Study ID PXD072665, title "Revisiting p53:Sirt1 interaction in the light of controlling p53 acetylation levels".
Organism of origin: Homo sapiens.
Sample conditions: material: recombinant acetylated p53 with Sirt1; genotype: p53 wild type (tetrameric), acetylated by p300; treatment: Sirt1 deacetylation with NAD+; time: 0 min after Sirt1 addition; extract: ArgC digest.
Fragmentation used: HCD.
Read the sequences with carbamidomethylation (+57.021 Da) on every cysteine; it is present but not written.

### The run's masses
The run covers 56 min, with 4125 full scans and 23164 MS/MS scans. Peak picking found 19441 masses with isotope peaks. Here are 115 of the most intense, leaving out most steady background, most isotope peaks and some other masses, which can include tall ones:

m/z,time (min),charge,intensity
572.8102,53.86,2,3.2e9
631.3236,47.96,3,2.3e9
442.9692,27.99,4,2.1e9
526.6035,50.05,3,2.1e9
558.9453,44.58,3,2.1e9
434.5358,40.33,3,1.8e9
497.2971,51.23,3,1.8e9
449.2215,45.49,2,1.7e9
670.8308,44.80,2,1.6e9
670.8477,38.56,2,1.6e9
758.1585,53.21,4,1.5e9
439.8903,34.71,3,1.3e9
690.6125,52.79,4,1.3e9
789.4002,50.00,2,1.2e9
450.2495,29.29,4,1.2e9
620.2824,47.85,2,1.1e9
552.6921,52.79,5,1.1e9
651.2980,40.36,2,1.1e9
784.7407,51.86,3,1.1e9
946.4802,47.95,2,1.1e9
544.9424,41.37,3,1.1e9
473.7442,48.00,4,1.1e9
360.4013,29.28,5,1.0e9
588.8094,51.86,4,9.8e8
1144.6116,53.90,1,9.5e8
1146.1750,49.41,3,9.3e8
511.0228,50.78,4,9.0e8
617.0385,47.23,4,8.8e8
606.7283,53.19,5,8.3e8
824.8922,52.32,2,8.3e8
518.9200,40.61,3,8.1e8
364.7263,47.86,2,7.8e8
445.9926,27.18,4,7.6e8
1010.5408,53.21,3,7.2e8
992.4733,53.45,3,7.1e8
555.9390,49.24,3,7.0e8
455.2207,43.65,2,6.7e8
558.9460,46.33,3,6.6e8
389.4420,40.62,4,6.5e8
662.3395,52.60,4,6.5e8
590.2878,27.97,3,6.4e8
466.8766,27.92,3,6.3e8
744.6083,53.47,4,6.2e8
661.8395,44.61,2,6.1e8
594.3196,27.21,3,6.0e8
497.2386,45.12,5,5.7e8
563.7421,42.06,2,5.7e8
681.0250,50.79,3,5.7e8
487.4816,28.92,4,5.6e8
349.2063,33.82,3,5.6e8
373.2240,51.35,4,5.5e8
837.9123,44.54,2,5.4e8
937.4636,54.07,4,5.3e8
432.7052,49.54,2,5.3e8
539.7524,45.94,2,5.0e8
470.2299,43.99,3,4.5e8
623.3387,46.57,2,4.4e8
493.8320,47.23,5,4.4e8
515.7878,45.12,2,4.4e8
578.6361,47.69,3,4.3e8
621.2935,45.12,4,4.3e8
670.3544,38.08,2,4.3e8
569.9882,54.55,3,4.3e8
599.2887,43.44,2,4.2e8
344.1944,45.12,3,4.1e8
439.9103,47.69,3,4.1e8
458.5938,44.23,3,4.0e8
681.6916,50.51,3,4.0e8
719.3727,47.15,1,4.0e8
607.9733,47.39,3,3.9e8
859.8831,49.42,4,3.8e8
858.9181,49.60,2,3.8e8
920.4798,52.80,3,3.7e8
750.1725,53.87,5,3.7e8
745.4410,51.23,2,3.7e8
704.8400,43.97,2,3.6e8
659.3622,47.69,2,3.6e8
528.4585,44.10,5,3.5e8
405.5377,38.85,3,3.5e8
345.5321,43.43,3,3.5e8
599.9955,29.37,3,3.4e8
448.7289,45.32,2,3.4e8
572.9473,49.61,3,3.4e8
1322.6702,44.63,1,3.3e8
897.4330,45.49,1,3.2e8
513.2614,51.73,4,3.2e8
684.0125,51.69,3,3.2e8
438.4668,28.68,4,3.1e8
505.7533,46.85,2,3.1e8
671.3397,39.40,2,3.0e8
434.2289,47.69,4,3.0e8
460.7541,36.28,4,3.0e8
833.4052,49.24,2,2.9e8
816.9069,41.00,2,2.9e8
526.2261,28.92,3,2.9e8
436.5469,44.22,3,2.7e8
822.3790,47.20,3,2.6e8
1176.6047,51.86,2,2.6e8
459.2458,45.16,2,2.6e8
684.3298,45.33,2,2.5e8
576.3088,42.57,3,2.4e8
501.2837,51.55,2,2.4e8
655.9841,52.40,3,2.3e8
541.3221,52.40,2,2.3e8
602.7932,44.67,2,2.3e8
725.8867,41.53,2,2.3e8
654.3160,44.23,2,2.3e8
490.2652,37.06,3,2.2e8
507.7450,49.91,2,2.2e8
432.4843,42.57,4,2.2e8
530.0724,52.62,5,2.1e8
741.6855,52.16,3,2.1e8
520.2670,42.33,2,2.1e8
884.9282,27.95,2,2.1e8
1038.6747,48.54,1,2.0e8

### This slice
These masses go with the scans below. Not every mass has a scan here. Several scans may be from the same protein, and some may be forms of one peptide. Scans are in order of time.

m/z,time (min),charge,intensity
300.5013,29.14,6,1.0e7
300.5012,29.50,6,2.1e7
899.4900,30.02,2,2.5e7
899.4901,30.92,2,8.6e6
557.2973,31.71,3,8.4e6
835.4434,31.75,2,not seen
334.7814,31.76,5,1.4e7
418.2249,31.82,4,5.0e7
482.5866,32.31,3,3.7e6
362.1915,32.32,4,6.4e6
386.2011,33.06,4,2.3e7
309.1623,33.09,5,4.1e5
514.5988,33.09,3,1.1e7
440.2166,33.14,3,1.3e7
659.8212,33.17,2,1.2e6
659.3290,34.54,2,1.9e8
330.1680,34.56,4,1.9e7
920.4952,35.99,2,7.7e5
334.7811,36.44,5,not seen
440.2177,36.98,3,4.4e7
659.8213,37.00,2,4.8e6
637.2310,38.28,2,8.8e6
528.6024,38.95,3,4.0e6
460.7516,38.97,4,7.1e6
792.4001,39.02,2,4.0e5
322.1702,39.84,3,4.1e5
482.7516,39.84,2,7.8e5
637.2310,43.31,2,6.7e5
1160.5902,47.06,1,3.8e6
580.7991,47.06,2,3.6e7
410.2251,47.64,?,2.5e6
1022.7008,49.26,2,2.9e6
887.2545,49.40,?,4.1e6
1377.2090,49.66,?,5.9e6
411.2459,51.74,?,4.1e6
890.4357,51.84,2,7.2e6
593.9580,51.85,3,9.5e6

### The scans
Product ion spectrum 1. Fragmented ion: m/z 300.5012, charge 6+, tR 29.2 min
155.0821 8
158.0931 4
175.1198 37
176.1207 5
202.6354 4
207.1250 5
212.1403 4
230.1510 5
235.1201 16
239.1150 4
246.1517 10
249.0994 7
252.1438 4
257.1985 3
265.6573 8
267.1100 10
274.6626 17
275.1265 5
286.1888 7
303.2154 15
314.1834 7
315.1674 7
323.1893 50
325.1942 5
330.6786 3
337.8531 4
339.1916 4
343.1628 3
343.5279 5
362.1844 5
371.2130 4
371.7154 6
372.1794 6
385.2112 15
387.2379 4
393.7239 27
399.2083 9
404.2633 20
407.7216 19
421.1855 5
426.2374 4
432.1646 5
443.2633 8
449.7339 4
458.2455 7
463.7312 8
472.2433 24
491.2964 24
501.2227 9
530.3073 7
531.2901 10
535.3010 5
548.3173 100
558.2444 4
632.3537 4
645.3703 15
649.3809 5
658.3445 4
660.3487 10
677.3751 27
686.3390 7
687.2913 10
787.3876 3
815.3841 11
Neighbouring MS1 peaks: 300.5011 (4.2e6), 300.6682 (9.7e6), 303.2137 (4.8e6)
Annotation: 175.1198 is y1 +R, 303.2154 is y2 +K, 404.2633 is y3 +T, 202.6354 is y3(2+), 491.2964 is y4 +S, 246.1517 is y4(2+), 548.3173 is y5 +G, 274.6626 is y5(2+), 645.3703 is y6 +P, 323.1893 is y6(2+), 371.7154 is y7(2+) +P, 257.1985 is b2 +KK, 443.2633 is b4 +GE, 677.3751 is b6 +PH, 339.1916 is b6(2+), 407.7216 is b7(2+) +H, 472.2433 is b8(2+) +E, 315.1674 is b8(3+), 385.2112 is b10(3+) +LP, 158.0931 is y1-17, 286.1888 is y2-17, 387.2379 is y3-17, 530.3073 is y5-18, 531.2901 is y5-17, 265.6573 is y5-18(2+), 314.1834 is y6-18(2+), 426.2374 is b4-17, 660.3487 is b6-17, 330.6786 is b6-17(2+), 399.2083 is b7-17(2+), 463.7312 is b8-17(2+), 649.3809 is a6, 155.0821 is PG internal, 207.1250 is PH-28 internal, 212.1403 is TK-18 internal, 230.1510 is TK internal, 235.1201 is PH internal, 239.1150 is HE-28 internal, 249.0994 is HE-18 internal, 267.1100 is HE internal, 275.1265 is HH internal, 343.1628 is PGST internal, 372.1794 is PHH internal, 421.1855 is GEPH internal, 501.2227 is EPHH internal
Match: KKGEPHHELPPGSTKR
Chance of being right: 99%
Protein: Cellular tumor antigen p53 (TP53, P04637)

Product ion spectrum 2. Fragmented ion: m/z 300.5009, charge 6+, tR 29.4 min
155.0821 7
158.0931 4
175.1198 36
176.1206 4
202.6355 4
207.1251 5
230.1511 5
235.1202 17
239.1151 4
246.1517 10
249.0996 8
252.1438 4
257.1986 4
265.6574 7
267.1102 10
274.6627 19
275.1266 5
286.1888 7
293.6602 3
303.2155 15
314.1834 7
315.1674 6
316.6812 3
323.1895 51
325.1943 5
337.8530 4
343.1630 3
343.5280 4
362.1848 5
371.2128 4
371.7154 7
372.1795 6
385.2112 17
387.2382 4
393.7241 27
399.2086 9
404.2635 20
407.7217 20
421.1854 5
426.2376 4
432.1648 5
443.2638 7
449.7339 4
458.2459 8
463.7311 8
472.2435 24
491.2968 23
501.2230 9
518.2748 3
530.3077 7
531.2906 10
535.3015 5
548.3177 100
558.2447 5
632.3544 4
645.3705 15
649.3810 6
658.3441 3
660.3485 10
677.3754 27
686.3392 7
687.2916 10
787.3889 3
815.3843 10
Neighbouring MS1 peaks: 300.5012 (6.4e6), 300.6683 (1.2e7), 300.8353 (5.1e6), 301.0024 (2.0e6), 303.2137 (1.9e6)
Same precursor as scan 1 and at about the same time. Recurring here: that scan's y3(2+), y4, y4(2+), y5, y5(2+), y6, y6(2+) and y7(2+).
Annotation: 175.1198 is y1 +R, 303.2155 is y2 +K, 404.2635 is y3 +T, 202.6355 is y3(2+), 491.2968 is y4 +S, 246.1517 is y4(2+), 548.3177 is y5 +G, 274.6627 is y5(2+), 645.3705 is y6 +P, 323.1895 is y6(2+), 371.7154 is y7(2+) +P, 257.1986 is b2 +KK, 443.2638 is b4 +GE, 677.3754 is b6 +PH, 407.7217 is b7(2+) +H, 472.2435 is b8(2+) +E, 315.1674 is b8(3+), 385.2112 is b10(3+) +LP, 158.0931 is y1-17, 286.1888 is y2-17, 387.2382 is y3-17, 530.3077 is y5-18, 531.2906 is y5-17, 265.6574 is y5-18(2+), 314.1834 is y6-18(2+), 426.2376 is b4-17, 660.3485 is b6-17, 399.2086 is b7-17(2+), 463.7311 is b8-17(2+), 649.3810 is a6, 155.0821 is PG internal, 207.1251 is PH-28 internal, 230.1511 is TK internal, 235.1202 is PH internal, 239.1151 is HE-28 internal, 249.0996 is HE-18 internal, 267.1102 is HE internal, 275.1266 is HH internal, 343.1630 is PGST internal, 372.1795 is PHH internal, 421.1854 is GEPH internal, 501.2230 is EPHH internal
Match: KKGEPHHELPPGSTKR
Chance of being right: 99%
Protein: Cellular tumor antigen p53 (TP53, P04637)

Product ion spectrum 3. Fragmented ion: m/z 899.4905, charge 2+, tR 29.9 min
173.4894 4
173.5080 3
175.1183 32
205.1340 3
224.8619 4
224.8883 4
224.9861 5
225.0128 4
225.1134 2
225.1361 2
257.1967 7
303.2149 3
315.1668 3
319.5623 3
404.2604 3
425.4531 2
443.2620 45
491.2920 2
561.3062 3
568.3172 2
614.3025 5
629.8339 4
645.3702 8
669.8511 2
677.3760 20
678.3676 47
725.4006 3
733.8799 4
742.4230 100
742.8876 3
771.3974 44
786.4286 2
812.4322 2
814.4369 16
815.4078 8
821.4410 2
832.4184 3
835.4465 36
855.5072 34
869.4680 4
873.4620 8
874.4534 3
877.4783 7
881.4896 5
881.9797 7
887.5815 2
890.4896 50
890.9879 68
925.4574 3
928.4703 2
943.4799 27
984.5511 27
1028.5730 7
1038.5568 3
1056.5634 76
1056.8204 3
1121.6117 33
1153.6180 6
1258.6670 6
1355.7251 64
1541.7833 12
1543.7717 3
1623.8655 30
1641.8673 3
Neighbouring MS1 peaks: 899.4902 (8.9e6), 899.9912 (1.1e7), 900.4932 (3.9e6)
Same neutral mass as scan 1, in a different charge state. The peaks in common include that scan's b2, b4, b6, y1, y2, y3, y4 and y6.
Annotation: 175.1183 is y1 +R, 303.2149 is y2 +K, 404.2604 is y3 +T, 491.2920 is y4 +S, 645.3702 is y6 +PG, 742.4230 is y7 +P, 855.5072 is y8 +L, 984.5511 is y9 +E, 1121.6117 is y10 +H, 561.3062 is y10(2+), 1258.6670 is y11 +H, 629.8339 is y11(2+), 1355.7251 is y12 +P, 678.3676 is y12(2+), 742.8876 is y13(2+) +E, 1541.7833 is y14 +G, 771.3974 is y14(2+), 835.4465 is y15(2+) +K, 257.1967 is b2 +KK, 443.2620 is b4 +GE, 677.3760 is b6 +PH, 814.4369 is b7 +H, 943.4799 is b8 +E, 1056.5634 is b9 +L, 1153.6180 is b10 +P, 1623.8655 is b15, 812.4322 is b15(2+), 725.4006 is y7-17, 669.8511 is y12-17(2+), 733.8799 is y13-18(2+), 925.4574 is b8-18, 1038.5568 is b9-18, 1028.5730 is a9, 890.4896 is parent-18(2+), 890.9879 is parent-17(2+), 315.1668 is KGE internal, 614.3025 is PHHEL internal
Match: KKGEPHHELPPGSTKR
Chance of being right: 99%
Protein: Cellular tumor antigen p53 (TP53, P04637)

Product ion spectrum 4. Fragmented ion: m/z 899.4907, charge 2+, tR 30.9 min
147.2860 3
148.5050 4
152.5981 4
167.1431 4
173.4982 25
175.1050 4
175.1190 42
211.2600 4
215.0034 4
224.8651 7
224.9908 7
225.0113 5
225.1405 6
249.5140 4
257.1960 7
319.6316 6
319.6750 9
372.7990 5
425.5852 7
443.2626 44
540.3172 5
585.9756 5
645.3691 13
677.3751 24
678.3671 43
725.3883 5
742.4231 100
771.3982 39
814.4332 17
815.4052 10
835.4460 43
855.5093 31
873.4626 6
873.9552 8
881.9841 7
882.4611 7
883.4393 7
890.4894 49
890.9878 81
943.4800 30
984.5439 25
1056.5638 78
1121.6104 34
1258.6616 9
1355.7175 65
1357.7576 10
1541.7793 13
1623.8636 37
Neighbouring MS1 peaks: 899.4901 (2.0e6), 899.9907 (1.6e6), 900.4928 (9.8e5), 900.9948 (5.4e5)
Same precursor as scan 3. Recurring here: that scan's y9, y10, y11, y12, y12(2+), y14, y14(2+) and y15(2+).
Annotation: 175.1190 is y1 +R, 645.3691 is y6, 742.4231 is y7 +P, 855.5093 is y8 +L, 984.5439 is y9 +E, 1121.6104 is y10 +H, 1258.6616 is y11 +H, 1355.7175 is y12 +P, 678.3671 is y12(2+), 1541.7793 is y14 +GE, 771.3982 is y14(2+), 835.4460 is y15(2+) +K, 257.1960 is b2 +KK, 443.2626 is b4 +GE, 540.3172 is b5 +P, 677.3751 is b6 +H, 814.4332 is b7 +H, 943.4800 is b8 +E, 1056.5638 is b9 +L, 1623.8636 is b15, 725.3883 is y7-17, 890.4894 is parent-18(2+), 890.9878 is parent-17(2+)
Match: KKGEPHHELPPGSTKR
Chance of being right: 99%
Protein: Cellular tumor antigen p53 (TP53, P04637)

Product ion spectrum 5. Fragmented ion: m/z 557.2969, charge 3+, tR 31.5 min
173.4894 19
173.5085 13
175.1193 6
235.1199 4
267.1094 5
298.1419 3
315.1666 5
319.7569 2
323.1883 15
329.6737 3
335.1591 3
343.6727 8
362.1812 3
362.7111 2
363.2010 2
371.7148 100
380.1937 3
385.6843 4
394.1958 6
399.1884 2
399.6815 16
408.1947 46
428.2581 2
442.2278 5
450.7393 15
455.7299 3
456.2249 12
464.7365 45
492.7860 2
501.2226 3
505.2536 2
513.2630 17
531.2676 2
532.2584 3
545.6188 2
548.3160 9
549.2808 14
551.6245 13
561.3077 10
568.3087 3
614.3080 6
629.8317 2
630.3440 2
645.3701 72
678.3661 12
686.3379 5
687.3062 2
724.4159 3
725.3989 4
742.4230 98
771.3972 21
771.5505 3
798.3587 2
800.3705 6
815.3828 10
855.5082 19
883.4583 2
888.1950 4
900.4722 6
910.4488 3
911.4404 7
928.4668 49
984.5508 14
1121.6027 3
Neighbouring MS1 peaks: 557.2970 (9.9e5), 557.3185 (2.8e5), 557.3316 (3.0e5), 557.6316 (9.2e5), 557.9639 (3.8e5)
Against scan 2, the neutral mass is about 128.09 Da lighter. The peaks in common include scan 2's y1, y5, y6, y6(2+) and y7(2+). Moved by the same mass, divided by the ion's charge: that scan's b4 to 315.1666 (b3 here), b6 to 549.2808 (b5 here), b7(2+) to 343.6727 (b6(2+) here), b8(2+) to 408.1947 (b7(2+) here).
Annotation: 175.1193 is y1 +R, 548.3160 is y5, 645.3701 is y6 +P, 323.1883 is y6(2+), 742.4230 is y7 +P, 371.7148 is y7(2+), 855.5082 is y8 +L, 428.2581 is y8(2+), 984.5508 is y9 +E, 1121.6027 is y10 +H, 561.3077 is y10(2+), 629.8317 is y11(2+) +H, 678.3661 is y12(2+) +P, 771.3972 is y14(2+) +GE, 315.1666 is b3 +KGE, 549.2808 is b5 +PH, 686.3379 is b6 +H, 343.6727 is b6(2+), 815.3828 is b7 +E, 408.1947 is b7(2+), 928.4668 is b8 +L, 464.7365 is b8(2+), 513.2630 is b9(2+) +P, 724.4159 is y7-18, 725.3989 is y7-17, 362.7111 is y7-18(2+), 363.2010 is y7-17(2+), 298.1419 is b3-17, 531.2676 is b5-18, 532.2584 is b5-17, 335.1591 is b6-17(2+), 798.3587 is b7-17, 399.1884 is b7-18(2+), 399.6815 is b7-17(2+), 910.4488 is b8-18, 911.4404 is b8-17, 455.7299 is b8-18(2+), 456.2249 is b8-17(2+), 900.4722 is a8, 551.6245 is parent-17(3+), 235.1199 is PH internal, 267.1094 is HE internal, 362.1812 is HEL-18 internal, 380.1937 is HEL internal, 501.2226 is EPHH internal, 568.3087 is PPGSTK internal, 614.3080 is PHHEL internal
Match: KGEPHHELPPGSTKR
Chance of being right: 99%
Protein: Cellular tumor antigen p53 (TP53, P04637)

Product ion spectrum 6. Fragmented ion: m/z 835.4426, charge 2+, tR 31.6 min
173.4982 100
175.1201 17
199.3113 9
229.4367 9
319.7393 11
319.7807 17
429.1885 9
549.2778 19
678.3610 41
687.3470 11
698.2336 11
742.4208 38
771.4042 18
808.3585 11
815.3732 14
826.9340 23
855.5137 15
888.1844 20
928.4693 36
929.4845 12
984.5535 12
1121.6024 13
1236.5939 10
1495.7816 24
Same neutral mass as scan 5, at another charge and at about the same time. The peaks in common include scan 5's b8, y1, y7, y8, y9, y10, y12(2+) and y14(2+).
Annotation: 175.1201 is y1 +R, 742.4208 is y7, 855.5137 is y8 +L, 984.5535 is y9 +E, 1121.6024 is y10 +H, 678.3610 is y12(2+) +PH, 771.4042 is y14(2+) +GE, 549.2778 is b5, 815.3732 is b7 +HE, 928.4693 is b8 +L, 1495.7816 is b14, 826.9340 is parent-17(2+)
Match: KGEPHHELPPGSTKR
Chance of being right: 99%
Protein: Cellular tumor antigen p53 (TP53, P04637)

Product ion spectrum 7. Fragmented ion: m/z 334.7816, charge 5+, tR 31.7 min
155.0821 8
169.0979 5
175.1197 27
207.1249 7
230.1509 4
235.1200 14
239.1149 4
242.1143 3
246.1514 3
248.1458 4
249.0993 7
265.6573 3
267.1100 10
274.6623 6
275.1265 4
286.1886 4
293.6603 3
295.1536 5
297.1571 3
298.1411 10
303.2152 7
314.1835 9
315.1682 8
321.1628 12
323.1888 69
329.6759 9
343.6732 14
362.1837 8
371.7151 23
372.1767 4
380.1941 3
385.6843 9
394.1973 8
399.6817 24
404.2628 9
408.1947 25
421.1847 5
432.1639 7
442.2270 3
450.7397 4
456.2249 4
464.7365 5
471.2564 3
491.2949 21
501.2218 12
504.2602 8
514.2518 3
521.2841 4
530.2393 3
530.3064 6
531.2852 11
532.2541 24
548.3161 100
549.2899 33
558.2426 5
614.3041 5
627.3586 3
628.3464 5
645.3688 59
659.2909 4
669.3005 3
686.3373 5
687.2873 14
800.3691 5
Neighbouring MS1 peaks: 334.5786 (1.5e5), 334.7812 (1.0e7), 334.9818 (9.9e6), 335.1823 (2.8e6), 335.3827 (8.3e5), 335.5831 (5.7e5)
Same neutral mass as scan 5, at another charge and at about the same time. The peaks in common include scan 5's b6(2+), b7(2+), b8(2+), y1, y5, y6, y6(2+) and y7(2+).
Annotation: 175.1197 is y1 +R, 303.2152 is y2 +K, 404.2628 is y3 +T, 491.2949 is y4 +S, 246.1514 is y4(2+), 548.3161 is y5 +G, 274.6623 is y5(2+), 645.3688 is y6 +P, 323.1888 is y6(2+), 371.7151 is y7(2+) +P, 248.1458 is y7(3+), 315.1682 is b3 +KGE, 686.3373 is b6 +PHH, 343.6732 is b6(2+), 408.1947 is b7(2+) +E, 464.7365 is b8(2+) +L, 286.1886 is y2-17, 530.3064 is y5-18, 531.2852 is y5-17, 265.6573 is y5-18(2+), 627.3586 is y6-18, 628.3464 is y6-17, 314.1835 is y6-18(2+), 169.0979 is b2-17, 297.1571 is b3-18, 298.1411 is b3-17, 532.2541 is b5-17, 399.6817 is b7-17(2+), 456.2249 is b8-17(2+), 504.2602 is b9-18(2+), 155.0821 is PG internal, 207.1249 is PH-28 internal, 230.1509 is TK internal, 235.1200 is PH internal, 239.1149 is HE-28 internal, 242.1143 is PGS internal, 249.0993 is HE-18 internal, 267.1100 is HE internal, 275.1265 is HH internal, 362.1837 is HEL-18 internal, 372.1767 is PHH internal, 380.1941 is HEL internal, 421.1847 is GEPH internal, 471.2564 is PGSTK internal, 501.2218 is EPHH internal, 614.3041 is PHHEL internal
Match: KGEPHHELPPGSTKR
Chance of being right: 99%
Protein: Cellular tumor antigen p53 (TP53, P04637)

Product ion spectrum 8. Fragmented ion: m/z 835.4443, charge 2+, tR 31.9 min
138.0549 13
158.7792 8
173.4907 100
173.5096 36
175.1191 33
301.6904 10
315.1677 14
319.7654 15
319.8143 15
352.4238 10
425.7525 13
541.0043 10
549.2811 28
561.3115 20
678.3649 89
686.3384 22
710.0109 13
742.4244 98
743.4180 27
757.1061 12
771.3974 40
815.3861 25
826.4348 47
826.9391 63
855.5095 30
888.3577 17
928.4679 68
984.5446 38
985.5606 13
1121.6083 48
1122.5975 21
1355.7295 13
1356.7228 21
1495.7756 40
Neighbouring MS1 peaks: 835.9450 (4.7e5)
Same neutral mass as scan 7, at another charge and at about the same time. The peaks in common include scan 7's b3, b6 and y1.
Annotation: 175.1191 is y1 +R, 742.4244 is y7, 855.5095 is y8 +L, 984.5446 is y9 +E, 1121.6083 is y10 +H, 561.3115 is y10(2+), 1355.7295 is y12 +PH, 678.3649 is y12(2+), 771.3974 is y14(2+) +GE, 315.1677 is b3 +KGE, 549.2811 is b5 +PH, 686.3384 is b6 +H, 815.3861 is b7 +E, 928.4679 is b8 +L, 1495.7756 is b14, 826.4348 is parent-18(2+), 826.9391 is parent-17(2+), 1356.7228 is y12+i
Match: KGEPHHELPPGSTKR
Chance of being right: 99%
Protein: Cellular tumor antigen p53 (TP53, P04637)

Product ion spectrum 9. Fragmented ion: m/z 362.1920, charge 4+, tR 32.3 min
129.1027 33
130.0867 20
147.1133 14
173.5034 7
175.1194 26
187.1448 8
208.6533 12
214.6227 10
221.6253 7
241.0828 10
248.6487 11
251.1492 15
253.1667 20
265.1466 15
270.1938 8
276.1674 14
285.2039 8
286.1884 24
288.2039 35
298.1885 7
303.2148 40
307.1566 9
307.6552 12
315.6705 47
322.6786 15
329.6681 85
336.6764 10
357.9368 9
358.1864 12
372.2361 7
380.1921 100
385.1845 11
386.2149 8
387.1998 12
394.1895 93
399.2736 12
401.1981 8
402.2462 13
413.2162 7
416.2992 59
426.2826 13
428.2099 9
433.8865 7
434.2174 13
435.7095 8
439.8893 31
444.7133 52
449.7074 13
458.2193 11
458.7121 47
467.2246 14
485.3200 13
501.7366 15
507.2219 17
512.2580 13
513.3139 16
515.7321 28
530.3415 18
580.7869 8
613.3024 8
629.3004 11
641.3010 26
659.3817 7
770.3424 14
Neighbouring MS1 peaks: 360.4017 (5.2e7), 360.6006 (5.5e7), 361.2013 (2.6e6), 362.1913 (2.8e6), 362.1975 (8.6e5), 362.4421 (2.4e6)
Annotation: 147.1133 is y1 +K, 303.2148 is y2 +R, 416.2992 is y3 +L, 208.6533 is y3(2+), 530.3415 is y4 +N, 659.3817 is y5 +E, 214.6227 is b3(2+) +DRR, 265.1466 is b4(2+) +T, 329.6681 is b5(2+) +E, 394.1895 is b6(2+) +E, 458.7121 is b7(2+) +E, 515.7321 is b8(2+) +N, 433.8865 is b10(3+) +LR, 129.1027 is y1-18, 130.0867 is y1-17, 285.2039 is y2-18, 286.1884 is y2-17, 399.2736 is y3-17, 513.3139 is y4-17, 512.2580 is b4-17, 641.3010 is b5-17, 770.3424 is b6-17, 385.1845 is b6-18(2+), 449.7074 is b7-18(2+), 507.2219 is b8-17(2+), 357.9368 is parent-17(4+), 270.1938 is LR internal, 387.1998 is RTE internal, 358.1864 is parent-17(4+)+i
Match: DRRTEEENLRK
Chance of being right: 98%
Protein: Cellular tumor antigen p53 (TP53, P04637)

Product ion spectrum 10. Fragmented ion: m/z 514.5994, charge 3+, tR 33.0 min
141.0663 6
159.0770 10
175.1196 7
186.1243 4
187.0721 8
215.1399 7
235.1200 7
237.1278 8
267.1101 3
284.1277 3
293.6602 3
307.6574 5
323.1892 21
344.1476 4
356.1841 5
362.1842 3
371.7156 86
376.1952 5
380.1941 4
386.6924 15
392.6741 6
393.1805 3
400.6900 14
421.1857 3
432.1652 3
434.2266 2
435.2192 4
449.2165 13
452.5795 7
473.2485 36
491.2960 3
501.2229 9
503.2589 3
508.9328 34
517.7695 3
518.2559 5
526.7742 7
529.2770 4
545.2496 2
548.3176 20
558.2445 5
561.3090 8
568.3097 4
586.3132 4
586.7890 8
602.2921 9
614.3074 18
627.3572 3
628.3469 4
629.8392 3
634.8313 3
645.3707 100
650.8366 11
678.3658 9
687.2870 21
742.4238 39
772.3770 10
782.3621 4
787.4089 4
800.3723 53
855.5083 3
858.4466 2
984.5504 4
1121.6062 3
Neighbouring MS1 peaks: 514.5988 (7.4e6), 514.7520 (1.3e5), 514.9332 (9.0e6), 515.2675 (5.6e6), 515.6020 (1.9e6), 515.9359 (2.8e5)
Relative to scan 5, the neutral mass is about 128.09 Da lighter. Recurring here: scan 5's y7, y7(2+), y8, y9, y10, y10(2+), y11(2+) and y12(2+). Shifted by that mass, divided by the ion's charge: that scan's b3 to 187.0721 (b2 here), b5 to 421.1857 (b4 here), b6 to 558.2445 (b5 here), b7 to 687.2870 (b6 here), b7(2+) to 344.1476 (b6(2+) here).
Annotation: 175.1196 is y1 +R, 491.2960 is y4 +STK, 548.3176 is y5 +G, 645.3707 is y6 +P, 323.1892 is y6(2+), 742.4238 is y7 +P, 371.7156 is y7(2+), 855.5083 is y8 +L, 984.5504 is y9 +E, 1121.6062 is y10 +H, 561.3090 is y10(2+), 629.8392 is y11(2+) +H, 678.3658 is y12(2+) +P, 452.5795 is y12(3+), 187.0721 is b2 +GE, 284.1277 is b3 +P, 421.1857 is b4 +H, 558.2445 is b5 +H, 687.2870 is b6 +E, 344.1476 is b6(2+), 800.3723 is b7 +L, 400.6900 is b7(2+), 449.2165 is b8(2+) +P, 627.3572 is y6-18, 628.3469 is y6-17, 782.3621 is b7-18, 159.0770 is a2, 772.3770 is a7, 235.1200 is PH internal, 267.1101 is HE internal, 362.1842 is HEL-18 internal, 380.1941 is HEL internal, 501.2229 is EPHH internal, 568.3097 is PPGSTK internal, 614.3074 is PHHEL internal
Match: GEPHHELPPGSTKR
Chance of being right: 99%
Protein: Cellular tumor antigen p53 (TP53, P04637)

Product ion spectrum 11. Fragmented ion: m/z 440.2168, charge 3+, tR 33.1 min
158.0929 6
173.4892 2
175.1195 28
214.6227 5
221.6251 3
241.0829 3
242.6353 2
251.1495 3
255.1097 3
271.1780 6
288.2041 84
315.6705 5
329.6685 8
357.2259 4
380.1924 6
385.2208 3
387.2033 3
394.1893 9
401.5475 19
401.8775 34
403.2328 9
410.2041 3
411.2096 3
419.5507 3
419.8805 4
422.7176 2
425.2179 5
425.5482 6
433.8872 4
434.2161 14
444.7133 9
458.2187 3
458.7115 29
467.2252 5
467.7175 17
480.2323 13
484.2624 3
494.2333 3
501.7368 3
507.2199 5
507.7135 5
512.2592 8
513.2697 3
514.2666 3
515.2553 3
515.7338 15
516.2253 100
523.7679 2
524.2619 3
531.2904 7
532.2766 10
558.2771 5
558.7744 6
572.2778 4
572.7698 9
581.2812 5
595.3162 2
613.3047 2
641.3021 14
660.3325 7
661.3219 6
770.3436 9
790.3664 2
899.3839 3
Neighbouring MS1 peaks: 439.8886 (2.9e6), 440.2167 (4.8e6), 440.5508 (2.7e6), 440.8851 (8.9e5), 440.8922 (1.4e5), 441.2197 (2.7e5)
Compared with scan 9, this peptide measures about 127.11 Da lighter. The peaks in common include that scan's b3(2+), b5(2+), b6(2+) and b7(2+). Shifted by that mass: that scan's y4 to 403.2328 (y3 here), y5 to 532.2766 (y4 here).
Annotation: 175.1195 is y1 +R, 288.2041 is y2 +L, 403.2328 is y3 +N[+0.9840], 532.2766 is y4 +E, 661.3219 is y5 +E, 790.3664 is y6 +E, 524.2619 is y8(2+) +RT, 401.8775 is y9(3+) +R, 214.6227 is b3(2+) +DRR, 329.6685 is b5(2+) +TE, 394.1893 is b6(2+) +E, 458.7115 is b7(2+) +E, 516.2253 is b8(2+) +N[+0.9840], 572.7698 is b9(2+) +L, 158.0929 is y1-17, 271.1780 is y2-17, 385.2208 is y3-18, 514.2666 is y4-18, 515.2553 is y4-17, 255.1097 is b2-17, 411.2096 is b3-17, 512.2592 is b4-17, 641.3021 is b5-17, 770.3436 is b6-17, 899.3839 is b7-17, 507.2199 is b8-18(2+), 507.7135 is b8-17(2+), 434.2161 is parent-18(3+), 387.2033 is RTE internal
Match: DRRTEEEN[+0.9840]LR
Chance of being right: 99%
Protein: Cellular tumor antigen p53 (TP53, P04637)

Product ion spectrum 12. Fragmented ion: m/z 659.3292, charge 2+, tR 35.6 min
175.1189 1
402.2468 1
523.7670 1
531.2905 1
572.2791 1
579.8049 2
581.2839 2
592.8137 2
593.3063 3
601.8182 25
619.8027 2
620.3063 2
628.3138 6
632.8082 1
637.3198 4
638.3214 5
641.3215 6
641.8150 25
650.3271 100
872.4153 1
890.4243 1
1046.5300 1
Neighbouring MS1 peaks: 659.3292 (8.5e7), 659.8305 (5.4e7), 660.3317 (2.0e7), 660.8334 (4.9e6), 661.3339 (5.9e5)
Compared with scan 11, the neutral mass is about 0.98 Da lighter. Recurring here: scan 11's y1. Shifted by that mass, divided by the ion's charge: scan 11's b9(2+) to 572.2791, y3 to 402.2468, y4 to 531.2905, y8(2+) to 523.7670.
Annotation: 175.1189 is y1 +R, 402.2468 is y3 +NL, 531.2905 is y4 +E, 890.4243 is y7 +TEE, 1046.5300 is y8 +R, 523.7670 is y8(2+), 601.8182 is y9(2+) +R, 572.2791 is b9(2+), 872.4153 is y7-18, 592.8137 is y9-18(2+), 593.3063 is y9-17(2+), 650.3271 is parent-18(2+)
Match: DRRTEEENLR
Chance of being right: 95%
Protein: Cellular tumor antigen p53 (TP53, P04637)

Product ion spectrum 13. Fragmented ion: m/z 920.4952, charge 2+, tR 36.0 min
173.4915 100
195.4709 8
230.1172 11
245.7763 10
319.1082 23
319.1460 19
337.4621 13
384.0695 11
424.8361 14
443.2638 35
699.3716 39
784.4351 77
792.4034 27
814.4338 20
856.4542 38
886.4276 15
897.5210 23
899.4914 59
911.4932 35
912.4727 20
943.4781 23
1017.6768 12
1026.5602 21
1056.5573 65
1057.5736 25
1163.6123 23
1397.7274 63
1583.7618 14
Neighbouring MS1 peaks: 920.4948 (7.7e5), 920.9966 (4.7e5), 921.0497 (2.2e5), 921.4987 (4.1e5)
Against scan 4, this peptide measures about 42.01 Da heavier. Recurring here: scan 4's b4, b7, b8 and b9. Shifted by that mass: scan 4's y7 to 784.4351, y8 to 897.5210, y9 to 1026.5602, y10 to 1163.6123, y12 to 1397.7274.
Annotation: 784.4351 is y7, 897.5210 is y8 +L, 1026.5602 is y9 +E, 1163.6123 is y10 +H, 1397.7274 is y12 +PH, 699.3716 is y12(2+), 792.4034 is y14(2+) +GE, 856.4542 is y15(2+) +K, 443.2638 is b4, 814.4338 is b7 +PHH, 943.4781 is b8 +E, 1056.5573 is b9 +L, 911.4932 is parent-18(2+)
Match: KKGEPHHELPPGSTK[+42.0106]R
Chance of being right: 90%
Protein: Cellular tumor antigen p53 (TP53, P04637)

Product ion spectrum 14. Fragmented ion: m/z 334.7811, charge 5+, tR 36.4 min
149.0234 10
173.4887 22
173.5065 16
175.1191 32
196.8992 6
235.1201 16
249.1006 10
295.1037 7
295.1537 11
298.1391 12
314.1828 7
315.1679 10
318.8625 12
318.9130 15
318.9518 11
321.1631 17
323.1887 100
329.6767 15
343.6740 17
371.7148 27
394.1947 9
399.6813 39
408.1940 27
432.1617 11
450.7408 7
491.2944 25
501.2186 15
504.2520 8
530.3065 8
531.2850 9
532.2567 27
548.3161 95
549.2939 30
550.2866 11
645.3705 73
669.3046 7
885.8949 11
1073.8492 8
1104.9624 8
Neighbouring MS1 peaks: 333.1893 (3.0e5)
The same neutral mass as scan 5, in a different charge state, but 5 min later. Shared peaks include scan 5's b3, b6(2+), b7(2+), y1, y5, y6, y6(2+) and y7(2+).
Annotation: 175.1191 is y1 +R, 491.2944 is y4 +STK, 548.3161 is y5 +G, 645.3705 is y6 +P, 323.1887 is y6(2+), 371.7148 is y7(2+) +P, 315.1679 is b3 +KGE, 343.6740 is b6(2+) +PHH, 408.1940 is b7(2+) +E, 530.3065 is y5-18, 531.2850 is y5-17, 314.1828 is y6-18(2+), 298.1391 is b3-17, 532.2567 is b5-17, 399.6813 is b7-17(2+), 235.1201 is PH internal, 501.2186 is EPHH internal
Match: KGEPHHELPPGSTKR
Chance of being right: 99%
Protein: Cellular tumor antigen p53 (TP53, P04637)

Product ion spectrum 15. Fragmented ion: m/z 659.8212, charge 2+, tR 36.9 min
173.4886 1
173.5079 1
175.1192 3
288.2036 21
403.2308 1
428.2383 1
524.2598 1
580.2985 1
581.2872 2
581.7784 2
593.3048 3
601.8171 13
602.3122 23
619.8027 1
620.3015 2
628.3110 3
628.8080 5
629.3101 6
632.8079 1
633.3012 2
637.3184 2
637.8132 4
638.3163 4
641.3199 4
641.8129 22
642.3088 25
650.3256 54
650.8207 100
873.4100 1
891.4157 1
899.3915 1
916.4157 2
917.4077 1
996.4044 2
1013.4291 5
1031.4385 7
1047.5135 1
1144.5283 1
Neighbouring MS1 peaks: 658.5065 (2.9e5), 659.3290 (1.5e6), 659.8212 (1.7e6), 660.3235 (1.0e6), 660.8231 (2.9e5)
The same neutral mass as scan 11, at another charge, but 4 min later. Shared peaks include scan 11's y1, y2, y3 and y8(2+).
Annotation: 175.1192 is y1 +R, 288.2036 is y2 +L, 403.2308 is y3 +N[+0.9840], 891.4157 is y7, 1047.5135 is y8 +R, 524.2598 is y8(2+), 602.3122 is y9(2+) +R, 428.2383 is b3 +DRR, 916.4157 is b7, 1031.4385 is b8 +N[+0.9840], 1144.5283 is b9 +L, 873.4100 is y7-18, 593.3048 is y9-18(2+), 899.3915 is b7-17, 1013.4291 is b8-18, 650.8207 is parent-18(2+)
Match: DRRTEEEN[+0.9840]LR
Chance of being right: 99%
Protein: Cellular tumor antigen p53 (TP53, P04637)

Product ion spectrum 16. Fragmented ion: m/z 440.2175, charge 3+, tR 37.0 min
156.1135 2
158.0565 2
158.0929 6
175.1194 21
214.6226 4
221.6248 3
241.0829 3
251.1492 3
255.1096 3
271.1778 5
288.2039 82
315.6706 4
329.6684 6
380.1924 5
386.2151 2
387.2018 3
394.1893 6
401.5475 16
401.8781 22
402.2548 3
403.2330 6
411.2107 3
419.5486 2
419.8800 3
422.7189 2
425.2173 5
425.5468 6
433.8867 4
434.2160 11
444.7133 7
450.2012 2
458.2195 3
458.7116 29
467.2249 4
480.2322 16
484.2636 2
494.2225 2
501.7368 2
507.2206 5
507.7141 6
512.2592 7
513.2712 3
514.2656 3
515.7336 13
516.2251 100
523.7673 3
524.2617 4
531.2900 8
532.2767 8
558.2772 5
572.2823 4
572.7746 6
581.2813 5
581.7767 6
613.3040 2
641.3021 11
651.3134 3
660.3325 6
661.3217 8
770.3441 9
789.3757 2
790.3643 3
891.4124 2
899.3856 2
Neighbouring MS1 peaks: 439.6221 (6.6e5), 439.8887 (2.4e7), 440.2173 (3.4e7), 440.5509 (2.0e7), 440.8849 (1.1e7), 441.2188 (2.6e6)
The same precursor as scan 11, but 4 min later. The peaks in common include scan 11's y1, y2, y3, y4, y5, y6, y8(2+) and y9(3+).
Annotation: 175.1194 is y1 +R, 288.2039 is y2 +L, 403.2330 is y3 +N[+0.9840], 532.2767 is y4 +E, 661.3217 is y5 +E, 790.3643 is y6 +E, 891.4124 is y7 +T, 524.2617 is y8(2+) +R, 401.8781 is y9(3+) +R, 214.6226 is b3(2+) +DRR, 329.6684 is b5(2+) +TE, 394.1893 is b6(2+) +E, 458.7116 is b7(2+) +E, 516.2251 is b8(2+) +N[+0.9840], 572.7746 is b9(2+) +L, 158.0929 is y1-17, 271.1778 is y2-17, 514.2656 is y4-18, 255.1096 is b2-17, 411.2107 is b3-17, 512.2592 is b4-17, 641.3021 is b5-17, 770.3441 is b6-17, 899.3856 is b7-17, 450.2012 is b7-17(2+), 507.2206 is b8-18(2+), 507.7141 is b8-17(2+), 434.2160 is parent-18(3+), 387.2018 is RTE internal
Match: DRRTEEEN[+0.9840]LR
Chance of being right: 99%
Protein: Cellular tumor antigen p53 (TP53, P04637)

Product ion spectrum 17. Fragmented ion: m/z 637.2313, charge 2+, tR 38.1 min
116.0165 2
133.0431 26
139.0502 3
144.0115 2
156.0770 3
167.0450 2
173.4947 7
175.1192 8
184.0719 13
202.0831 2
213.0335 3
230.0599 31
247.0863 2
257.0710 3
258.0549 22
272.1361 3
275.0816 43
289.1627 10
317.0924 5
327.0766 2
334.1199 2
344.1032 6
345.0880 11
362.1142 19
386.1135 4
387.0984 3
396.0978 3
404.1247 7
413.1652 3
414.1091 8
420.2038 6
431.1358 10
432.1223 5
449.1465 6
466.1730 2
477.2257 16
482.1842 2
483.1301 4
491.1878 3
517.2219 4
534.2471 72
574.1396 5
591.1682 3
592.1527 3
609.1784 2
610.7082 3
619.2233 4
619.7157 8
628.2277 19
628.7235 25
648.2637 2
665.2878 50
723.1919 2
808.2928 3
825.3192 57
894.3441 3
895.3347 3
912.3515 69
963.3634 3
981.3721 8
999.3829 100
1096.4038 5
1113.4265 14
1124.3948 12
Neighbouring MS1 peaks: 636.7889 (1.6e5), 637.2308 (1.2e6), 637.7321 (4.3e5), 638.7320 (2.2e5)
Annotation: 175.1192 is y1 +R, 289.1627 is y2 +N, 420.2038 is y3 +M, 477.2257 is y4 +G, 534.2471 is y5 +G, 665.2878 is y6 +M, 825.3192 is y7 +C, 413.1652 is y7(2+), 912.3515 is y8 +S, 999.3829 is y9 +S, 1113.4265 is y10 +N, 275.0816 is b2 +CN, 362.1142 is b3 +S, 449.1465 is b4 +S, 609.1784 is b5 +C, 272.1361 is y2-17, 517.2219 is y5-17, 648.2637 is y6-17, 808.2928 is y7-17, 894.3441 is y8-18, 981.3721 is y9-18, 491.1878 is y9-18(2+), 1096.4038 is y10-17, 257.0710 is b2-18, 258.0549 is b2-17, 344.1032 is b3-18, 345.0880 is b3-17, 431.1358 is b4-18, 432.1223 is b4-17, 591.1682 is b5-18, 592.1527 is b5-17, 723.1919 is b6-17, 133.0431 is a1, 247.0863 is a2, 334.1199 is a3, 628.2277 is parent-18(2+), 628.7235 is parent-17(2+), 184.0719 is NS-18 internal, 202.0831 is NS internal
Match: CNSSCMGGMNR
Chance of being right: 99%
Protein: Cellular tumor antigen p53 (TP53, P04637)

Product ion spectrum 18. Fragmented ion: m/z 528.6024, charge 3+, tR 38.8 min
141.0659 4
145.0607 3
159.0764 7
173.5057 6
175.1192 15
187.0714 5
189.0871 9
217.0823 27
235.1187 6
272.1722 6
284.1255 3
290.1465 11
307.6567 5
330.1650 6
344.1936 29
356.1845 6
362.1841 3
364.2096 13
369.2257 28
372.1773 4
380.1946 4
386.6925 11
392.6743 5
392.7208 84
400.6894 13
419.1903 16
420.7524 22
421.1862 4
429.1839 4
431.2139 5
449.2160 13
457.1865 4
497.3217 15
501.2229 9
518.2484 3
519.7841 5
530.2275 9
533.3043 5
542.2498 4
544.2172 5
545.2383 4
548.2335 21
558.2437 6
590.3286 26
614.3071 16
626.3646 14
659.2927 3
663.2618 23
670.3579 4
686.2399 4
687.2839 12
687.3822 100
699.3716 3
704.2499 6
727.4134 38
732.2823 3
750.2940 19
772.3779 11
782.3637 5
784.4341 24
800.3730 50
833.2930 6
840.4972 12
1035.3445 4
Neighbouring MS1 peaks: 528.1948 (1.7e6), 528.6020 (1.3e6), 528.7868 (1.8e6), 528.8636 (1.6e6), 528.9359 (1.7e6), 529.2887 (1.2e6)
Relative to scan 10, this peptide measures about 42.01 Da heavier. Shared peaks include that scan's b3, b4, b5, b6, b7, b7(2+), b8(2+) and y1. Moved by the same mass, divided by the ion's charge: scan 10's y4 to 533.3043, y5 to 590.3286, y6 to 687.3822, y6(2+) to 344.1936, y7 to 784.4341.
Annotation: 175.1192 is y1 +R, 533.3043 is y4 +STK[+42.0106], 590.3286 is y5 +G, 687.3822 is y6 +P, 344.1936 is y6(2+), 784.4341 is y7 +P, 392.7208 is y7(2+), 699.3716 is y12(2+), 187.0714 is b2 +GE, 284.1255 is b3 +P, 421.1862 is b4 +H, 558.2437 is b5 +H, 687.2839 is b6 +E, 800.3730 is b7 +L, 400.6894 is b7(2+), 449.2160 is b8(2+) +P, 670.3579 is y6-17, 782.3637 is b7-18, 159.0764 is a2, 659.2927 is a6, 772.3779 is a7, 145.0607 is GS internal, 189.0871 is ST internal, 235.1187 is PH internal, 362.1841 is HEL-18 internal, 372.1773 is PHH internal, 380.1946 is HEL internal, 501.2229 is EPHH internal, 614.3071 is PHHEL internal
Match: GEPHHELPPGSTK[+42.0106]R
Chance of being right: 99%
Protein: Cellular tumor antigen p53 (TP53, P04637)

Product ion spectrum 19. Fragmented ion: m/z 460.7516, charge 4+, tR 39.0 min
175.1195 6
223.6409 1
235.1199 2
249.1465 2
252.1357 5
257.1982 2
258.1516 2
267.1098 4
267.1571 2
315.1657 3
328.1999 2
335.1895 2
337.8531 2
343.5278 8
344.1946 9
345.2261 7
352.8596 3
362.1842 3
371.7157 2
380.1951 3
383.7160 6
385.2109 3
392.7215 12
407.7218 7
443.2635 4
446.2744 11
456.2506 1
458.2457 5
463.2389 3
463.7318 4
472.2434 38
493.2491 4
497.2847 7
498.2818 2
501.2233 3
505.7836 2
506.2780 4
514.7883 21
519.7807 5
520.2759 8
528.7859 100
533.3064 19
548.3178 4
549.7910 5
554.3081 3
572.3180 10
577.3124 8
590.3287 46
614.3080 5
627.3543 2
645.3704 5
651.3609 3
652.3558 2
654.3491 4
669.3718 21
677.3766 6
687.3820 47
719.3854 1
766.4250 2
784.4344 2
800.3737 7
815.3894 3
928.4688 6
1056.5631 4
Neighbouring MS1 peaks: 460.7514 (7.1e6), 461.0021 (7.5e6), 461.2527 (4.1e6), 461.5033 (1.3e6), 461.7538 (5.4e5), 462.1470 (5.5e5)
The same neutral mass as scan 13, in a different charge state, but 3 min later. The peaks in common include scan 13's b4, b9 and y7.
Annotation: 175.1195 is y1 +R, 345.2261 is y2 +K[+42.0106], 446.2744 is y3 +T, 223.6409 is y3(2+), 533.3064 is y4 +S, 267.1571 is y4(2+), 590.3287 is y5 +G, 687.3820 is y6 +P, 344.1946 is y6(2+), 784.4344 is y7 +P, 392.7215 is y7(2+), 257.1982 is b2 +KK, 443.2635 is b4 +GE, 677.3766 is b6 +PH, 407.7218 is b7(2+) +H, 472.2434 is b8(2+) +E, 315.1657 is b8(3+), 1056.5631 is b9 +L, 528.7859 is b9(2+), 352.8596 is b9(3+), 577.3124 is b10(2+) +P, 385.2109 is b10(3+), 654.3491 is b12(2+) +PG, 328.1999 is y2-17, 258.1516 is y4-18(2+), 572.3180 is y5-18, 669.3718 is y6-18, 335.1895 is y6-18(2+), 766.4250 is y7-18, 383.7160 is y7-18(2+), 463.2389 is b8-18(2+), 463.7318 is b8-17(2+), 519.7807 is b9-18(2+), 520.2759 is b9-17(2+), 456.2506 is parent-18(4+), 235.1199 is PH internal, 252.1357 is PPG internal, 267.1098 is HE internal, 362.1842 is HEL-18 internal, 380.1951 is HEL internal, 501.2233 is EPHH internal, 614.3080 is PHHEL internal
Match: KKGEPHHELPPGSTK[+42.0106]R
Chance of being right: 99%
Protein: Cellular tumor antigen p53 (TP53, P04637)

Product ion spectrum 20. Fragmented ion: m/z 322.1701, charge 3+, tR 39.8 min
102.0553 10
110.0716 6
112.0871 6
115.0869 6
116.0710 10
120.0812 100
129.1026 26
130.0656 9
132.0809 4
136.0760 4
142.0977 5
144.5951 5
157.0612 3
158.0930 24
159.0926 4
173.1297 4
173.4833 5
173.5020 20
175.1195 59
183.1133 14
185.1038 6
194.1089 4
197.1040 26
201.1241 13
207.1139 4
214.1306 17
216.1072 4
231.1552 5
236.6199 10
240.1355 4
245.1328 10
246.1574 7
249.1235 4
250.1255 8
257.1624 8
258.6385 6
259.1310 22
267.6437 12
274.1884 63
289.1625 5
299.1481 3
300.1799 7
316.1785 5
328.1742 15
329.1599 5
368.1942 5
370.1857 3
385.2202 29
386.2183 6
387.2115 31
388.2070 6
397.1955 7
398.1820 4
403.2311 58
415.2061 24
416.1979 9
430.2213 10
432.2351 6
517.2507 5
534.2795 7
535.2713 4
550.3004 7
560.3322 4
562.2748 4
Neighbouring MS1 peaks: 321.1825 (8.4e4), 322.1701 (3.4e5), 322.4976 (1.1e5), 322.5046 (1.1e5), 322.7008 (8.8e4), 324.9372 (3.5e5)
Annotation: 175.1195 is y1 +R, 274.1884 is y2 +V, 403.2311 is y3 +E, 550.3004 is y4 +F, 214.1306 is b2 +GR, 328.1742 is b3 +N, 415.2061 is b4 +S, 562.2748 is b5 +F, 158.0930 is y1-17, 257.1624 is y2-17, 385.2202 is y3-18, 197.1040 is b2-17, 397.1955 is b4-18, 398.1820 is b4-17, 300.1799 is a3, 387.2115 is a4, 534.2795 is a5, 102.0553 is immonium E, 112.0871 is immonium R-17, 120.0812 is immonium F
Match: GRNSFEVR
Chance of being right: 99%
Protein: Cellular tumor antigen p53 (TP53, P04637)

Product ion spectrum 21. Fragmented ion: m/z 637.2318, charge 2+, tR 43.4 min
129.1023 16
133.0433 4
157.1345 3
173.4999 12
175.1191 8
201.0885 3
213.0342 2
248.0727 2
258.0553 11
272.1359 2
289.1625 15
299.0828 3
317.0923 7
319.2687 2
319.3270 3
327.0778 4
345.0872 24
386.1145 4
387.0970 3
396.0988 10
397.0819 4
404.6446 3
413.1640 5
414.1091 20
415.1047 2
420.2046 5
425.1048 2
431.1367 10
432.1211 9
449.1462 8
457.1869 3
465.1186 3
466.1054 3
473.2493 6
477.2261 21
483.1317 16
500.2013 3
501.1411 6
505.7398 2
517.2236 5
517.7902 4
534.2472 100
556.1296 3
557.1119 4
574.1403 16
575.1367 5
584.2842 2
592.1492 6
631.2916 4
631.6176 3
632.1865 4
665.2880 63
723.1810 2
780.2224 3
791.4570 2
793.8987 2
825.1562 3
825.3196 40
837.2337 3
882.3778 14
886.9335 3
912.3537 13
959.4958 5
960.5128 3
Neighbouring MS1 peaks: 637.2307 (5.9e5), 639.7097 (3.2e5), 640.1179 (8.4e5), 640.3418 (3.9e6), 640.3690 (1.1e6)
Same precursor as scan 17, but 5 min later. Shared peaks include that scan's y2, y3, y4, y5, y6, y7, y7(2+) and y8.
Annotation: 175.1191 is y1 +R, 289.1625 is y2 +N, 420.2046 is y3 +M, 477.2261 is y4 +G, 534.2472 is y5 +G, 665.2880 is y6 +M, 825.3196 is y7 +C, 413.1640 is y7(2+), 912.3537 is y8 +S, 500.2013 is y9(2+) +S, 449.1462 is b4, 272.1359 is y2-17, 517.2236 is y5-17, 258.0553 is b2-17, 345.0872 is b3-17, 431.1367 is b4-18, 432.1211 is b4-17, 592.1492 is b5-17, 837.2337 is b8-17, 133.0433 is a1, 248.0727 is SC internal
Match: CNSSCMGGMNR
Chance of being right: 99%
Protein: Cellular tumor antigen p53 (TP53, P04637)

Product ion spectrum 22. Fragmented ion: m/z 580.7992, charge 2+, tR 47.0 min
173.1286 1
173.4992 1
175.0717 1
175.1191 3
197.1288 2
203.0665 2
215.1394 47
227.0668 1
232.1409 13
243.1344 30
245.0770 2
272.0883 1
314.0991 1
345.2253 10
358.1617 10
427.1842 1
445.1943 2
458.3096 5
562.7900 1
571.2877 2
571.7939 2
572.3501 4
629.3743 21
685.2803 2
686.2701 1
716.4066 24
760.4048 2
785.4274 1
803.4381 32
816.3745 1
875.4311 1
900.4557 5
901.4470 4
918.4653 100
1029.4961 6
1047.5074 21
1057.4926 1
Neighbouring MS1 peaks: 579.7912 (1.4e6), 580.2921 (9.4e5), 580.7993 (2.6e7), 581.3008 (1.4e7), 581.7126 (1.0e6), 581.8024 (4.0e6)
Annotation: 175.1191 is y1 +R, 232.1409 is y2 +G, 345.2253 is y3 +L, 458.3096 is y4 +L, 572.3501 is y5 +N, 629.3743 is y6 +G, 716.4066 is y7 +S, 803.4381 is y8 +S, 918.4653 is y9 +D, 1047.5074 is y10 +E, 243.1344 is b2 +LE, 358.1617 is b3 +D, 445.1943 is b4 +S, 816.3745 is b8, 785.4274 is y8-18, 900.4557 is y9-18, 901.4470 is y9-17, 1029.4961 is y10-18, 427.1842 is b4-18, 685.2803 is b7-18, 686.2701 is b7-17, 215.1394 is a2, 571.7939 is parent-18(2+), 175.0717 is SS internal, 203.0665 is DS internal, 227.0668 is ED-18 internal, 245.0770 is ED internal
Match: LEDSSGNLLGR
Chance of being right: 99%
Protein: Cellular tumor antigen p53 (TP53, P04637)

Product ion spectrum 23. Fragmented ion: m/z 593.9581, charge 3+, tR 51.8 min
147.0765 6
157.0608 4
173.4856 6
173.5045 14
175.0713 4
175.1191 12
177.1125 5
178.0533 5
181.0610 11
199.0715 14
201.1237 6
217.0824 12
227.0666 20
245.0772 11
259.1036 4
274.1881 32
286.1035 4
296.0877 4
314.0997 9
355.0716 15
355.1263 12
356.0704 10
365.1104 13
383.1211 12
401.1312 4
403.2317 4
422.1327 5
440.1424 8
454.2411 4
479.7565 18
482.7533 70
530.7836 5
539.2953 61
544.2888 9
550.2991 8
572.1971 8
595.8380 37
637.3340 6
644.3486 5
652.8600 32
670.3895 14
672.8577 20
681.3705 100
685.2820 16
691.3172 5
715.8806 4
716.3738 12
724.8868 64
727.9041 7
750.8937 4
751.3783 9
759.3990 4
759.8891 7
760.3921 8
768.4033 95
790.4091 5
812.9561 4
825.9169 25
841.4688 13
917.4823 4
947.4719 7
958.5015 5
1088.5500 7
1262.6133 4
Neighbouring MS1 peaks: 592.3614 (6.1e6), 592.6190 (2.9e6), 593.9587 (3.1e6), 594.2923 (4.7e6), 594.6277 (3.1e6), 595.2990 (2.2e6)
Against scan 20, the neutral mass is about 815.36 Da heavier. Shared peaks include that scan's y1, y2, y3 and y4.
Annotation: 175.1191 is y1 +R, 274.1881 is y2 +V, 403.2317 is y3 +E, 550.2991 is y4 +F, 637.3340 is y5 +S, 751.3783 is y6 +N, 454.2411 is y7(2+) +R, 482.7533 is y8(2+) +G, 539.2953 is y9(2+) +L, 595.8380 is y10(2+) +L, 652.8600 is y11(2+) +N, 681.3705 is y12(2+) +G, 724.8868 is y13(2+) +S, 768.4033 is y14(2+) +S, 825.9169 is y15(2+) +D, 245.0772 is b2 +ED, 947.4719 is y8-17, 530.7836 is y9-17(2+), 644.3486 is y11-17(2+), 672.8577 is y12-17(2+), 715.8806 is y13-18(2+), 716.3738 is y13-17(2+), 759.3990 is y14-18(2+), 759.8891 is y14-17(2+), 227.0666 is b2-18, 314.0997 is b3-18, 401.1312 is b4-18, 572.1971 is b6-18, 685.2820 is b7-18, 217.0824 is a2, 147.0765 is SS-28 internal, 157.0608 is SS-18 internal, 175.0713 is SS internal, 259.1036 is SGN internal, 760.3921 is y14-17(2+)+i
Match: EDSSGNLLGRNSFEVR
Chance of being right: 99%
Protein: Cellular tumor antigen p53 (TP53, P04637)

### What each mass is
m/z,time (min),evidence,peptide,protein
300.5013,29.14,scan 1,KKGEPHHELPPGSTKR,TP53
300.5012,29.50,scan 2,KKGEPHHELPPGSTKR,TP53
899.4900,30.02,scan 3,KKGEPHHELPPGSTKR,TP53
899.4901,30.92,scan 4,KKGEPHHELPPGSTKR,TP53
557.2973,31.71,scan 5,KGEPHHELPPGSTKR,TP53
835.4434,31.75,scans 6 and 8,KGEPHHELPPGSTKR,TP53
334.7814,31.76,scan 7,KGEPHHELPPGSTKR,TP53
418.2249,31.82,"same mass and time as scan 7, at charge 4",KGEPHHELPPGSTKR,TP53
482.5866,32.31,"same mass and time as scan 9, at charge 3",DRRTEEENLRK,TP53
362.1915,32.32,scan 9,DRRTEEENLRK,TP53
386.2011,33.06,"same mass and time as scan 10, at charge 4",GEPHHELPPGSTKR,TP53
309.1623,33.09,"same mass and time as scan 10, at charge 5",GEPHHELPPGSTKR,TP53
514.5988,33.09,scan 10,GEPHHELPPGSTKR,TP53
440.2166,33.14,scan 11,DRRTEEEN[+0.9840]LR,TP53
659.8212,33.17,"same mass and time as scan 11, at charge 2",DRRTEEEN[+0.9840]LR,TP53
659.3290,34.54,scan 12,DRRTEEENLR,TP53
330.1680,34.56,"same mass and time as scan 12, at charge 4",DRRTEEENLR,TP53
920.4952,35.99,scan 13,KKGEPHHELPPGSTK[+42.0106]R,TP53
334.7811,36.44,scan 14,KGEPHHELPPGSTKR,TP53
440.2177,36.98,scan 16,DRRTEEEN[+0.9840]LR,TP53
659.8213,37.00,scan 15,DRRTEEEN[+0.9840]LR,TP53
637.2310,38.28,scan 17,CNSSCMGGMNR,TP53
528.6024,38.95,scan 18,GEPHHELPPGSTK[+42.0106]R,TP53
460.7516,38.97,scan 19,KKGEPHHELPPGSTK[+42.0106]R,TP53
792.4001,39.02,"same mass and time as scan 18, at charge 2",GEPHHELPPGSTK[+42.0106]R,TP53
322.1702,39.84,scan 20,GRNSFEVR,TP53
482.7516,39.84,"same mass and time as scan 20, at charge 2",GRNSFEVR,TP53
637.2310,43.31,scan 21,CNSSCMGGMNR,TP53
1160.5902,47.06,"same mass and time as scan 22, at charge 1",LEDSSGNLLGR,TP53
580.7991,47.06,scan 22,LEDSSGNLLGR,TP53
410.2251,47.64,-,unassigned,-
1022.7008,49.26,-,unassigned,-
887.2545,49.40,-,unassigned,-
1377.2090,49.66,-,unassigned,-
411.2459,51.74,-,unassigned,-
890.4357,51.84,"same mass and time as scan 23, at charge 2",EDSSGNLLGRNSFEVR,TP53
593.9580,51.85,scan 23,EDSSGNLLGRNSFEVR,TP53

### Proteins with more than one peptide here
- Scans 1, 2, 3, 4, 5, 6, 7, 8, 9, 10, 11, 12, 13, 14, 15, 16, 17, 18, 19, 20, 21, 22 and 23: 9 peptides of Cellular tumor antigen p53 (TP53, P04637). These scans cover residues 238-248, 257-273 and 281-306 of its 393 residues.